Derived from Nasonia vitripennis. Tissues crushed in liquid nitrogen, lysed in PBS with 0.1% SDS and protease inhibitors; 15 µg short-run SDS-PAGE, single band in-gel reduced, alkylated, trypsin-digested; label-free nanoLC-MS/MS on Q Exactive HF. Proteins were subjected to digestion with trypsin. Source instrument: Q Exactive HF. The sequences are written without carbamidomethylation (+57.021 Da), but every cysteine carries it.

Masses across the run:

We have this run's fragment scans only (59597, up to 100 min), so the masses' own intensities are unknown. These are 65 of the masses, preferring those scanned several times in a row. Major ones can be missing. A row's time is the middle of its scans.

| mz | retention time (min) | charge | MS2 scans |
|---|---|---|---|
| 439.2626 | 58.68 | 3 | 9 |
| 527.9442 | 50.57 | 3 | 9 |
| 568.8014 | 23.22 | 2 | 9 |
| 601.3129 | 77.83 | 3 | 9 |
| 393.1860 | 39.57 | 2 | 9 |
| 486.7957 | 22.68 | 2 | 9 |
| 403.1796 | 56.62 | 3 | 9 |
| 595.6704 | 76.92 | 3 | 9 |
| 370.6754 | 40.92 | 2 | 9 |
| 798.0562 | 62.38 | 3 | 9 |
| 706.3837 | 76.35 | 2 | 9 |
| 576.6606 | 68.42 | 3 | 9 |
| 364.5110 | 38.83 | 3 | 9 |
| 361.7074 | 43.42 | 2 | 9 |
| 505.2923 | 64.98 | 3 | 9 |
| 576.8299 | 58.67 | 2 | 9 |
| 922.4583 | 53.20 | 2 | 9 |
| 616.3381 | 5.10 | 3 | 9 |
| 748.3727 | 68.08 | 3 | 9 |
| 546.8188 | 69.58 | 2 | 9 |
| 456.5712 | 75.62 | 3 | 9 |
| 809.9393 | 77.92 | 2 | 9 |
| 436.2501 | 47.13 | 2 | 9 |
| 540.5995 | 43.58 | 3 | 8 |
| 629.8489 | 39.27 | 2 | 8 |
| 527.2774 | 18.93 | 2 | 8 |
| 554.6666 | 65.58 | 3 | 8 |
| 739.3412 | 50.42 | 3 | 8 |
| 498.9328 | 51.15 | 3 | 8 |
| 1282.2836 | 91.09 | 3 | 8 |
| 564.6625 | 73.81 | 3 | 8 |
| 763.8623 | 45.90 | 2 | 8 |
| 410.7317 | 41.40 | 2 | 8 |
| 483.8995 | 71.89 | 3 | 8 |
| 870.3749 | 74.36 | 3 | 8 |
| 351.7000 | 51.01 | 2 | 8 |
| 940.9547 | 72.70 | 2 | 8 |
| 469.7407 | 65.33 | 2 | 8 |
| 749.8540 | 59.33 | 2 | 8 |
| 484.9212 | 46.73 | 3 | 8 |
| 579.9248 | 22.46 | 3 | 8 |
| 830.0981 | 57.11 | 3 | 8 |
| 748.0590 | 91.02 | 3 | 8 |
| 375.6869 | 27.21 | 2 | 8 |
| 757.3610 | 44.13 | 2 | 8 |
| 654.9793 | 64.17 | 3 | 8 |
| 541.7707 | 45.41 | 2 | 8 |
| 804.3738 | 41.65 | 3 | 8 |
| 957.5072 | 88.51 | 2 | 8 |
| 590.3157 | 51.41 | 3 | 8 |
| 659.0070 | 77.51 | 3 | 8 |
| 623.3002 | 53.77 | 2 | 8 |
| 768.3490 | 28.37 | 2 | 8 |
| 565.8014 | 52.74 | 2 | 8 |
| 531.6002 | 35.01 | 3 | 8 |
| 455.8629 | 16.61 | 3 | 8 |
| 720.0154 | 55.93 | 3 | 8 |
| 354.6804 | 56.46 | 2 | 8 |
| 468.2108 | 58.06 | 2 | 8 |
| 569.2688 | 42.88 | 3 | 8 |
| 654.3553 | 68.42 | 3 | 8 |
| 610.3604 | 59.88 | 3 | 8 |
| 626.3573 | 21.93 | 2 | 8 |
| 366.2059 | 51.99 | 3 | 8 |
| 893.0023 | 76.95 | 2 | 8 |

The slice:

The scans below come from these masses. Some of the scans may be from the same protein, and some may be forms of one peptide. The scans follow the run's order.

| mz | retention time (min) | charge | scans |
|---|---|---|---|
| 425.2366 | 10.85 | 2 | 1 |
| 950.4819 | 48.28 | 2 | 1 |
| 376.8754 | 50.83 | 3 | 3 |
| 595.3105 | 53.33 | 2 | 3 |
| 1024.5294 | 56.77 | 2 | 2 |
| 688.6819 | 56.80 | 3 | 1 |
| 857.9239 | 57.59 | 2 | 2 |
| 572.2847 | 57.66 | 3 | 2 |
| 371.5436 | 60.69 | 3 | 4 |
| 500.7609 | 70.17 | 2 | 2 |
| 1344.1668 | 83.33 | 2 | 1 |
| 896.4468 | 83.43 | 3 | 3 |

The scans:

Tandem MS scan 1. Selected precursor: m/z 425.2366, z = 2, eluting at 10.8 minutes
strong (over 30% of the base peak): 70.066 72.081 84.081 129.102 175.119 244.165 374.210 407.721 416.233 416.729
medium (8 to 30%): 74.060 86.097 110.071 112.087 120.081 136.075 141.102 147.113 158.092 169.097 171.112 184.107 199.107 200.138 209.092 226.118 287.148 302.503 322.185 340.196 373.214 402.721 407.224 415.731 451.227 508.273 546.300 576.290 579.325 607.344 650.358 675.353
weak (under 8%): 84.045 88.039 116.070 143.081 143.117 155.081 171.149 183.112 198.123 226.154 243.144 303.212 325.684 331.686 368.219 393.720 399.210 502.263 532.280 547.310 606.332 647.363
Suggested sequence: TPAKEFR selected as M+1 (prob. 0.99)
Source protein: Protein disulfide-isomerase (100121753, A0A7M7G6G1)
Ions assigned: 175.119 is y1, 322.185 is y2, 451.227 is y3, 579.325 is y4, 650.358 is y5, 325.684 is y5^2, 374.210 is y6^2, 199.107 is b2, 158.092 is y1-NH3, 74.060 is a1, 171.112 is a2, 415.731 is p-H2O^2, 70.066 is Imm-P, 84.045 is Imm-E-H2O, 84.081 is Imm-K-NH3, 112.087 is Imm-R-NH3, 120.081 is Imm-F, 416.233 is p-H2O^2+i

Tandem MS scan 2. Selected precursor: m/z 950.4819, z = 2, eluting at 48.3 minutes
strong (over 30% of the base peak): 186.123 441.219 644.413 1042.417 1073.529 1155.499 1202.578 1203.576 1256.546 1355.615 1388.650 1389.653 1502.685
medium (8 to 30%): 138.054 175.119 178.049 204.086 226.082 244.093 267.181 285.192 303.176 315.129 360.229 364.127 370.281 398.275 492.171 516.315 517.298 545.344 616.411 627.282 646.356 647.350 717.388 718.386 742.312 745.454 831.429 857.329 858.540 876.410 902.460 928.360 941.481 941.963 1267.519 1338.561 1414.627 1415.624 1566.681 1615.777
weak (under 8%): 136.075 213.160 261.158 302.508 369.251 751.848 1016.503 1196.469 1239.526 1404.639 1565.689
Suggested sequence: GKVLFVTINADDADHER (prob. 0.99)
Source protein: Protein disulfide-isomerase (100121753, A0A7M7G6G1)
Ions assigned: 175.119 is y1, 441.219 is y3, 627.282 is y5, 742.312 is y6, 857.329 is y7, 1042.417 is y9, 1155.499 is y10, 1256.546 is y11, 1355.615 is y12, 1502.685 is y13, 751.848 is y13^2, 1615.777 is y14, 186.123 is b2, 285.192 is b3, 398.275 is b4, 545.344 is b5, 644.413 is b6, 745.454 is b7, 858.540 is b8, 1239.526 is y11-NH3, 267.181 is b3-H2O, 370.281 is a4, 941.481 is p-H2O^2, 941.963 is p-NH3^2, 213.160 is internal VL, 261.158 is internal LF, 360.229 is internal VLF

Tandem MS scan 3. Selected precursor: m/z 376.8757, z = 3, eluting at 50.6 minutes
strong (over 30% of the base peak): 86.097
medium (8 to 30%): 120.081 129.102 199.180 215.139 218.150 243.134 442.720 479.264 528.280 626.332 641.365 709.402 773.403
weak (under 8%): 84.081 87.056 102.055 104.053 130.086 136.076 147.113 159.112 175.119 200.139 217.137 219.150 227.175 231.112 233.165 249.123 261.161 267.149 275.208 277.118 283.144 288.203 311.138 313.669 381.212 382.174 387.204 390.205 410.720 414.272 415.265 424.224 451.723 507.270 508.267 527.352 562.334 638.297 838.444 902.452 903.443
Suggested sequence: ILEFFGM(ox)KK (prob. 0.99)
Source protein: Protein disulfide-isomerase (100121753, A0A7M7G6G1)
Ions assigned: 147.113 is y1, 275.208 is y2, 479.264 is y4, 626.332 is y5, 313.669 is y5^2, 773.403 is y6, 387.204 is y6^2, 902.452 is y7, 451.723 is y7^2, 508.267 is y8^2, 227.175 is b2, 129.102 is y1-H2O, 130.086 is y1-NH3, 415.265 is y4-CH4SO, 562.334 is y5-CH4SO, 709.402 is y6-CH4SO, 838.444 is y7-CH4SO, 442.720 is y7-H2O^2, 199.180 is a2, 215.139 is internal LE-CO, 243.134 is internal LE, 249.123 is internal EF-CO, 277.118 is internal EF, 390.205 is internal LEF, 84.081 is Imm-K-NH3, 86.097 is Imm-L/I, 102.055 is Imm-E, 104.053 is Imm-M, 120.081 is Imm-F

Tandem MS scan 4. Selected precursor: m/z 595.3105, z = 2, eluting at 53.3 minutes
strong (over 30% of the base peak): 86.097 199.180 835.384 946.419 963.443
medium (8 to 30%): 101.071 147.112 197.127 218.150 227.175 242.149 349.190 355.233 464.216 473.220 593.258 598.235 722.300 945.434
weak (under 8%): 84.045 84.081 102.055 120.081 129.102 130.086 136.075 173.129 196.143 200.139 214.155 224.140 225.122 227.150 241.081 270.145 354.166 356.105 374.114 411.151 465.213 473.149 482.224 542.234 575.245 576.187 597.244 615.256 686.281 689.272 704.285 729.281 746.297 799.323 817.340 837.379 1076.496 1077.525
Suggested sequence: LIQLEEDMAK (prob. 0.99)
Source protein: Protein disulfide-isomerase (100121753, A0A7M7G6G1)
Ions assigned: 147.112 is y1, 218.150 is y2, 349.190 is y3, 464.216 is y4, 593.258 is y5, 722.300 is y6, 835.384 is y7, 963.443 is y8, 482.224 is y8^2, 227.175 is b2, 355.233 is b3, 129.102 is y1-H2O, 130.086 is y1-NH3, 200.139 is y2-H2O, 575.245 is y5-H2O, 704.285 is y6-H2O, 945.434 is y8-H2O, 946.419 is y8-NH3, 473.220 is y8-H2O^2, 199.180 is a2, 214.155 is internal IQ-CO, 242.149 is internal IQ, 84.045 is Imm-E-H2O, 84.081 is Imm-K-NH3, 86.097 is Imm-L/I, 101.071 is Imm-Q, 102.055 is Imm-E

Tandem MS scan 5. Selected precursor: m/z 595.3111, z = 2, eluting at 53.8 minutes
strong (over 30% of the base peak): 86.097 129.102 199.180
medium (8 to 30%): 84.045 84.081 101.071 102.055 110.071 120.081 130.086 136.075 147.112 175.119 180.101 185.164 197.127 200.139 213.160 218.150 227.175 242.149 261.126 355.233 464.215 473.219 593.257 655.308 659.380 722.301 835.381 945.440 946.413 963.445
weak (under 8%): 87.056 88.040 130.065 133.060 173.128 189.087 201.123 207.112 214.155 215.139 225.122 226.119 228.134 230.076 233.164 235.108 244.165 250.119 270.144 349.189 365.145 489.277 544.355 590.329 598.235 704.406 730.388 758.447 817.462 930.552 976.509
Same precursor as scan 4 and at about the same time. Shared peaks include that scan's y1, y2, y3, y4, y5, y6, y7 and y8.
Suggested sequence: LIQLEEDMAK (prob. 0.99)
Source protein: Protein disulfide-isomerase (100121753, A0A7M7G6G1)
Ions assigned: 147.112 is y1, 218.150 is y2, 349.189 is y3, 464.215 is y4, 593.257 is y5, 722.301 is y6, 835.381 is y7, 963.445 is y8, 227.175 is b2, 355.233 is b3, 129.102 is y1-H2O, 130.086 is y1-NH3, 200.139 is y2-H2O, 201.123 is y2-NH3, 945.440 is y8-H2O, 946.413 is y8-NH3, 473.219 is y8-H2O^2, 199.180 is a2, 214.155 is internal IQ-CO, 242.149 is internal IQ, 84.045 is Imm-E-H2O, 84.081 is Imm-K-NH3, 86.097 is Imm-L/I, 88.040 is Imm-D, 101.071 is Imm-Q, 102.055 is Imm-E

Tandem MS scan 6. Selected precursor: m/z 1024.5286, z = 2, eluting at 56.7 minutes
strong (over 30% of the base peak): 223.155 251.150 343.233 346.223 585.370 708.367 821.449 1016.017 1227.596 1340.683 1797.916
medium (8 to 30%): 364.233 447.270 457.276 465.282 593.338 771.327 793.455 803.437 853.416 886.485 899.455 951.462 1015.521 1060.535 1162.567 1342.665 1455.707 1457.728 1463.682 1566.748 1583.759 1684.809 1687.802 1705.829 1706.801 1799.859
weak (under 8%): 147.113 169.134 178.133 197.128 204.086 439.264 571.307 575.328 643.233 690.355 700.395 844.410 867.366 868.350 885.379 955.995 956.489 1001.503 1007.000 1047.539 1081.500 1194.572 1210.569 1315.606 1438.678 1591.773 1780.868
Suggested sequence: HLLTQDLPEDWDKNPVK (prob. 0.99)
Source protein: Protein disulfide-isomerase (100121753, A0A7M7G6G1)
Ions assigned: 147.113 is y1, 343.233 is y3, 457.276 is y4, 585.370 is y5, 700.395 is y6, 886.485 is y7, 1001.503 is y8, 1227.596 is y10, 1340.683 is y11, 1455.707 is y12, 1583.759 is y13, 1684.809 is y14, 1797.916 is y15, 899.455 is y15^2, 955.995 is y16^2, 251.150 is b2, 364.233 is b3, 465.282 is b4, 593.338 is b5, 708.367 is b6, 821.449 is b7, 1047.539 is b9, 1162.567 is b10, 1463.682 is b12, 1591.773 is b13, 1705.829 is b14, 853.416 is b14^2, 951.462 is b16^2, 439.264 is y4-H2O, 1210.569 is y10-NH3, 1438.678 is y12-NH3, 1566.748 is y13-NH3, 1780.868 is y15-NH3, 346.223 is b3-H2O, 447.270 is b4-H2O, 575.328 is b5-H2O, 690.355 is b6-H2O, 803.437 is b7-H2O, 1687.802 is b14-H2O, 844.410 is b14-H2O^2, 223.155 is a2, 793.455 is a7, 1015.521 is p-H2O^2, 1016.017 is p-NH3^2, 169.134 is internal PV-CO, 197.128 is internal PV, 643.233 is internal PEDWD, 771.327 is internal PEDWDK, 956.489 is y16^2+i

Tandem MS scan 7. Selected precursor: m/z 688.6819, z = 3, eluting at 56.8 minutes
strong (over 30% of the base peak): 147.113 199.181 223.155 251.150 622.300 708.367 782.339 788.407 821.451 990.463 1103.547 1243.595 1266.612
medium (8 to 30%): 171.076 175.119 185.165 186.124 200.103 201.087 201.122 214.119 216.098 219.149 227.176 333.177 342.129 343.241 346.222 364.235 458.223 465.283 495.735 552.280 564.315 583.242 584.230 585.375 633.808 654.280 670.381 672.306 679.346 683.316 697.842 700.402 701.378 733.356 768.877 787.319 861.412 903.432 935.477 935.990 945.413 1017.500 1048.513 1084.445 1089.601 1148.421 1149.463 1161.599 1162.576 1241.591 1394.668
Relative to scan 6, this peptide measures about 15.98 Da heavier. Shared peaks include scan 6's b3, b4, b6, b7, b10, y1, y5 and y6. Shifted by that mass, divided by the ion's charge: that scan's b14^2 to 861.412, y8 to 1017.500, y10 to 1243.595.
Suggested sequence: HLLTQDLPEDW(ox)DKNPVK (prob. 0.90)
Source protein: Protein disulfide-isomerase (100121753, A0A7M7G6G1)
Ions assigned: 147.113 is y1, 585.375 is y5, 700.402 is y6, 1017.500 is y8, 1243.595 is y10, 622.300 is y10^2, 251.150 is b2, 364.235 is b3, 465.283 is b4, 708.367 is b6, 821.451 is b7, 1162.576 is b10, 861.412 is b14^2, 346.222 is b3-H2O, 223.155 is a2, 342.129 is internal PED, 458.223 is internal LTQD

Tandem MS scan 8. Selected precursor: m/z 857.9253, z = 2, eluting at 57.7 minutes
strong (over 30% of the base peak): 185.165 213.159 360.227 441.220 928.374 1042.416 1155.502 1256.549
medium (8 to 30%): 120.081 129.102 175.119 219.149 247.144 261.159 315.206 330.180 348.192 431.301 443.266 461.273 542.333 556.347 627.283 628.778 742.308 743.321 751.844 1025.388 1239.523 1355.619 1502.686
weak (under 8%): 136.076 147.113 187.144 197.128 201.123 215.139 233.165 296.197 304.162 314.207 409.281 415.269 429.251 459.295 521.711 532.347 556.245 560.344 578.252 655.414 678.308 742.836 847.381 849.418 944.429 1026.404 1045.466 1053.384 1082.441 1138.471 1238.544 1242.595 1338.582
Against scan 2, this peptide measures about 185.11 Da lighter. Shared peaks include scan 2's y5, y6, y9, y10, y11, y12, y13 and y13^2. Shifted by that mass: scan 2's b4 to 213.159 (b2 here), b5 to 360.227 (b3 here), b6 to 459.295 (b4 here), b7 to 560.344 (b5 here).
Suggested sequence: VLFVTINADDADHER (prob. 0.99)
Source protein: Protein disulfide-isomerase (100121753, A0A7M7G6G1)
Ions assigned: 175.119 is y1, 304.162 is y2, 441.220 is y3, 556.245 is y4, 627.283 is y5, 742.308 is y6, 928.374 is y8, 1042.416 is y9, 521.711 is y9^2, 1155.502 is y10, 578.252 is y10^2, 1256.549 is y11, 628.778 is y11^2, 1355.619 is y12, 678.308 is y12^2, 1502.686 is y13, 751.844 is y13^2, 213.159 is b2, 360.227 is b3, 459.295 is b4, 560.344 is b5, 1025.388 is y9-NH3, 1138.471 is y10-NH3, 1238.544 is y11-H2O, 1239.523 is y11-NH3, 1338.582 is y12-NH3, 742.836 is y13-H2O^2, 542.333 is b5-H2O, 655.414 is b6-H2O, 185.165 is a2, 431.301 is a4, 532.347 is a5, 187.144 is internal TI-CO, 197.128 is internal TI-H2O, 201.123 is internal VT, 215.139 is internal TI, 219.149 is internal FV-CO, 233.165 is internal LF-CO, 247.144 is internal FV, 261.159 is internal LF, 296.197 is internal VTI-H2O, 314.207 is internal VTI, 330.180 is internal FVT-H2O, 348.192 is internal FVT, 461.273 is internal LFVT, 120.081 is Imm-F

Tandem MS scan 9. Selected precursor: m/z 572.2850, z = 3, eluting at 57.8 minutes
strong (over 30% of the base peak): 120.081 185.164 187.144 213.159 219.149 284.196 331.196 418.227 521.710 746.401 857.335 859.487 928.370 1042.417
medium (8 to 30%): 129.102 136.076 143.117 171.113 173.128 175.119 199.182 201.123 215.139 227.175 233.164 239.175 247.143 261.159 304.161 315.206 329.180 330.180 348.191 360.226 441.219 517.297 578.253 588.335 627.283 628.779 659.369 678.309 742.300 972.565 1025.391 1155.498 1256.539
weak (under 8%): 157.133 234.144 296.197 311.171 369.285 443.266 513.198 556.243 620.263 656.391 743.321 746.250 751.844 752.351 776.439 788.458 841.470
The same neutral mass as scan 8, at another charge and at about the same time. Shared peaks include scan 8's y9, y9^2, y10, y10^2, y11, y11^2, y12^2 and y13^2.
Suggested sequence: VLFVTINADDADHER (prob. 0.99)
Source protein: Protein disulfide-isomerase (100121753, A0A7M7G6G1)
Ions assigned: 175.119 is y1, 304.161 is y2, 441.219 is y3, 556.243 is y4, 627.283 is y5, 742.300 is y6, 857.335 is y7, 928.370 is y8, 1042.417 is y9, 521.710 is y9^2, 1155.498 is y10, 578.253 is y10^2, 1256.539 is y11, 628.779 is y11^2, 678.309 is y12^2, 751.844 is y13^2, 213.159 is b2, 360.226 is b3, 1025.391 is y9-NH3, 513.198 is y9-NH3^2, 620.263 is y11-NH3^2, 841.470 is b8-NH3, 185.164 is a2, 173.128 is internal VT-CO, 187.144 is internal TI-CO, 201.123 is internal VT, 215.139 is internal TI, 219.149 is internal FV-CO, 233.164 is internal LF-CO, 247.143 is internal FV, 261.159 is internal LF, 311.171 is internal TIN-H2O, 329.180 is internal TIN, 330.180 is internal FVT-H2O, 348.191 is internal FVT, 120.081 is Imm-F, 752.351 is y13^2+i

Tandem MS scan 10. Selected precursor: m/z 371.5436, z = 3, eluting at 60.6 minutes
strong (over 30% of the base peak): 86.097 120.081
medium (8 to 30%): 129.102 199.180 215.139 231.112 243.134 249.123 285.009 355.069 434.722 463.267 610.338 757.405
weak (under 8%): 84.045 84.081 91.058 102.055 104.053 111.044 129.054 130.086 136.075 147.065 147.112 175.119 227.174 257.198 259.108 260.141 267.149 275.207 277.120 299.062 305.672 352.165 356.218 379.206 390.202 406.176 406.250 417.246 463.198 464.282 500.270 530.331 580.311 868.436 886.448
Compared with scan 3, the neutral mass is about 16.00 Da lighter. Shared peaks include scan 3's b2, y1 and y2. Shifted by that mass, divided by the ion's charge: scan 3's y4 to 463.267, y5 to 610.338, y5^2 to 305.672, y6 to 757.405, y6^2 to 379.206.
Suggested sequence: ILEFFGMKK (prob. 0.99)
Source protein: Protein disulfide-isomerase (100121753, A0A7M7G6G1)
Ions assigned: 147.112 is y1, 275.207 is y2, 406.250 is y3, 463.267 is y4, 610.338 is y5, 305.672 is y5^2, 757.405 is y6, 379.206 is y6^2, 886.448 is y7, 500.270 is y8^2, 227.174 is b2, 356.218 is b3, 129.102 is y1-H2O, 130.086 is y1-NH3, 257.198 is y2-H2O, 868.436 is y7-H2O, 434.722 is y7-H2O^2, 199.180 is a2, 215.139 is internal LE-CO, 243.134 is internal LE, 249.123 is internal EF-CO, 259.108 is internal EF-H2O, 260.141 is internal MK, 277.120 is internal EF, 352.165 is internal FFG, 390.202 is internal LEF, 84.045 is Imm-E-H2O, 84.081 is Imm-K-NH3, 86.097 is Imm-L/I, 102.055 is Imm-E, 104.053 is Imm-M, 120.081 is Imm-F

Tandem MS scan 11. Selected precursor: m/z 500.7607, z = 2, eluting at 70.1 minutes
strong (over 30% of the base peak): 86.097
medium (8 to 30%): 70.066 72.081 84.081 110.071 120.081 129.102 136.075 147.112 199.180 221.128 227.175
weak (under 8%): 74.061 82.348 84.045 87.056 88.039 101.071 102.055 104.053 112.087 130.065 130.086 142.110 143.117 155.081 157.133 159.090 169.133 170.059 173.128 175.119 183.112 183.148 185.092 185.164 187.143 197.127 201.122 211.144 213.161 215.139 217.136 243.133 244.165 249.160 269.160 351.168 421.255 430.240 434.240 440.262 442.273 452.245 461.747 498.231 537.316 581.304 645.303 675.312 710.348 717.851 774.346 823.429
Against scan 3, this peptide measures about 128.10 Da lighter. Shared peaks include that scan's b2 and y1. Shifted by that mass: that scan's y4 to 351.168 (y3 here), y5 to 498.231 (y4 here), y6 to 645.303 (y5 here), y7 to 774.346 (y6 here).
Suggested sequence: ILEFFGM(ox)K (prob. 0.99)
Source protein: Protein disulfide-isomerase (100121753, A0A7M7G6G1)
Ions assigned: 147.112 is y1, 351.168 is y3, 498.231 is y4, 645.303 is y5, 774.346 is y6, 227.175 is b2, 129.102 is y1-H2O, 130.086 is y1-NH3, 434.240 is y4-CH4SO, 581.304 is y5-CH4SO, 710.348 is y6-CH4SO, 823.429 is y7-CH4SO, 199.180 is a2, 215.139 is internal LE-CO, 243.133 is internal LE, 84.045 is Imm-E-H2O, 84.081 is Imm-K-NH3, 86.097 is Imm-L/I, 102.055 is Imm-E, 104.053 is Imm-M, 120.081 is Imm-F

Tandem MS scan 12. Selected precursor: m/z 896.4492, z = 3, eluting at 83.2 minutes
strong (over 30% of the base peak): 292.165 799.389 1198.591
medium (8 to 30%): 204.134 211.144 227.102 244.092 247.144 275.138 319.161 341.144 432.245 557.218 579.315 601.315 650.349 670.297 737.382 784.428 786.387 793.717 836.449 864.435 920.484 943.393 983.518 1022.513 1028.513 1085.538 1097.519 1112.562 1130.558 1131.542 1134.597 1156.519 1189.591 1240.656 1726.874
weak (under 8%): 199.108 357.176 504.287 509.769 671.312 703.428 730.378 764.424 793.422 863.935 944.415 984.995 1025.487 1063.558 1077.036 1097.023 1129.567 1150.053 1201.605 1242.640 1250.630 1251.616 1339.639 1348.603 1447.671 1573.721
Suggested sequence: YKPENSEISADNVKEFVSAFLDGK (prob. 0.99)
Source protein: Protein disulfide-isomerase (100121753, A0A7M7G6G1)
Ions assigned: 204.134 is y2, 319.161 is y3, 432.245 is y4, 579.315 is y5, 650.349 is y6, 737.382 is y7, 836.449 is y8, 983.518 is y9, 1112.562 is y10, 1240.656 is y11, 1726.874 is y16, 863.935 is y16^2, 920.484 is y17^2, 984.995 is y18^2, 1028.513 is y19^2, 1085.538 is y20^2, 1150.053 is y21^2, 1198.591 is y22^2, 799.389 is y22^3, 292.165 is b2, 1348.603 is b12, 1447.671 is b13, 275.138 is b2-NH3, 199.108 is internal PE-CO, 227.102 is internal PE, 244.092 is internal EN, 247.144 is internal FV, 341.144 is internal PEN, 557.218 is internal PENSE, 864.435 is y16^2+i

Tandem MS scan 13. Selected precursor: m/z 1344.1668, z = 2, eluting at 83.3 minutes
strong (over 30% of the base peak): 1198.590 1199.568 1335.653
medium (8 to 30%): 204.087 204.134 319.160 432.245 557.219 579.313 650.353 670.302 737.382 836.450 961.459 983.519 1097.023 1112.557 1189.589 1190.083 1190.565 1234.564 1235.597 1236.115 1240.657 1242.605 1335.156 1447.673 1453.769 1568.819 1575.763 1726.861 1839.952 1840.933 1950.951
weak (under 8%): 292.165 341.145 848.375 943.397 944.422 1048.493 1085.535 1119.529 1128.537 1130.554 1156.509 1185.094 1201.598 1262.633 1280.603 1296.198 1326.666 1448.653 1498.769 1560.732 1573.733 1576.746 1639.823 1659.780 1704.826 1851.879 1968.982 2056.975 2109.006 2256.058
The same neutral mass as scan 12, at another charge and at about the same time. Recurring here: scan 12's y7, y8, y9, y10, y11, y16, y20^2 and y22^2.
Suggested sequence: YKPENSEISADNVKEFVSAFLDGK (prob. 0.99)
Source protein: Protein disulfide-isomerase (100121753, A0A7M7G6G1)
Ions assigned: 204.134 is y2, 319.160 is y3, 432.245 is y4, 579.313 is y5, 650.353 is y6, 737.382 is y7, 836.450 is y8, 983.519 is y9, 1112.557 is y10, 1240.657 is y11, 1453.769 is y13, 1639.823 is y15, 1726.861 is y16, 1839.952 is y17, 1968.982 is y18, 1085.535 is y20^2, 1198.590 is y22^2, 1262.633 is y23^2, 292.165 is b2, 848.375 is b7, 961.459 is b8, 1048.493 is b9, 1119.529 is b10, 1234.564 is b11, 1447.673 is b13, 1575.763 is b14, 1704.826 is b15, 1851.879 is b16, 1950.951 is b17, 2109.006 is b19, 2256.058 is b20, 1128.537 is b20^2, 1185.094 is b21^2, 1242.605 is b22^2, 1189.589 is y22-H2O^2, 1190.083 is y22-NH3^2, 944.422 is b8-NH3, 1335.156 is p-H2O^2, 1335.653 is p-NH3^2, 341.145 is internal PEN, 557.219 is internal PENSE, 670.302 is internal PENSEI

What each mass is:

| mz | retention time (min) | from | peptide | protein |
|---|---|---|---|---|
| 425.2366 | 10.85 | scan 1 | TPAKEFR selected as M+1 | Protein disulfide-isomerase (A0A7M7G6G1) |
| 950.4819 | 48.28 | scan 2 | GKVLFVTINADDADHER | Protein disulfide-isomerase (A0A7M7G6G1) |
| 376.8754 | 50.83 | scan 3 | ILEFFGM(ox)KK | Protein disulfide-isomerase (A0A7M7G6G1) |
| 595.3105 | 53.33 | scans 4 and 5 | LIQLEEDMAK | Protein disulfide-isomerase (A0A7M7G6G1) |
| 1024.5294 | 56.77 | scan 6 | HLLTQDLPEDWDKNPVK | Protein disulfide-isomerase (A0A7M7G6G1) |
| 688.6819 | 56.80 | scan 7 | HLLTQDLPEDW(ox)DKNPVK | Protein disulfide-isomerase (A0A7M7G6G1) |
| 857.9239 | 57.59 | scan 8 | VLFVTINADDADHER | Protein disulfide-isomerase (A0A7M7G6G1) |
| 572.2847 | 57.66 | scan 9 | VLFVTINADDADHER | Protein disulfide-isomerase (A0A7M7G6G1) |
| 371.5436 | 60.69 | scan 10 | ILEFFGMKK | Protein disulfide-isomerase (A0A7M7G6G1) |
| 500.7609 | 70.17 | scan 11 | ILEFFGM(ox)K | Protein disulfide-isomerase (A0A7M7G6G1) |
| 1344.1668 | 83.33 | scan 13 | YKPENSEISADNVKEFVSAFLDGK | Protein disulfide-isomerase (A0A7M7G6G1) |
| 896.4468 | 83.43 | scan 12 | YKPENSEISADNVKEFVSAFLDGK | Protein disulfide-isomerase (A0A7M7G6G1) |

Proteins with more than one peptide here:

- Scans 1, 2, 3, 4, 5, 6, 7, 8, 9, 10, 11, 12 and 13: 8 peptides of Protein disulfide-isomerase (100121753, A0A7M7G6G1). These scans cover residues 276-308, 316-349 and 353-369 of its 496 residues.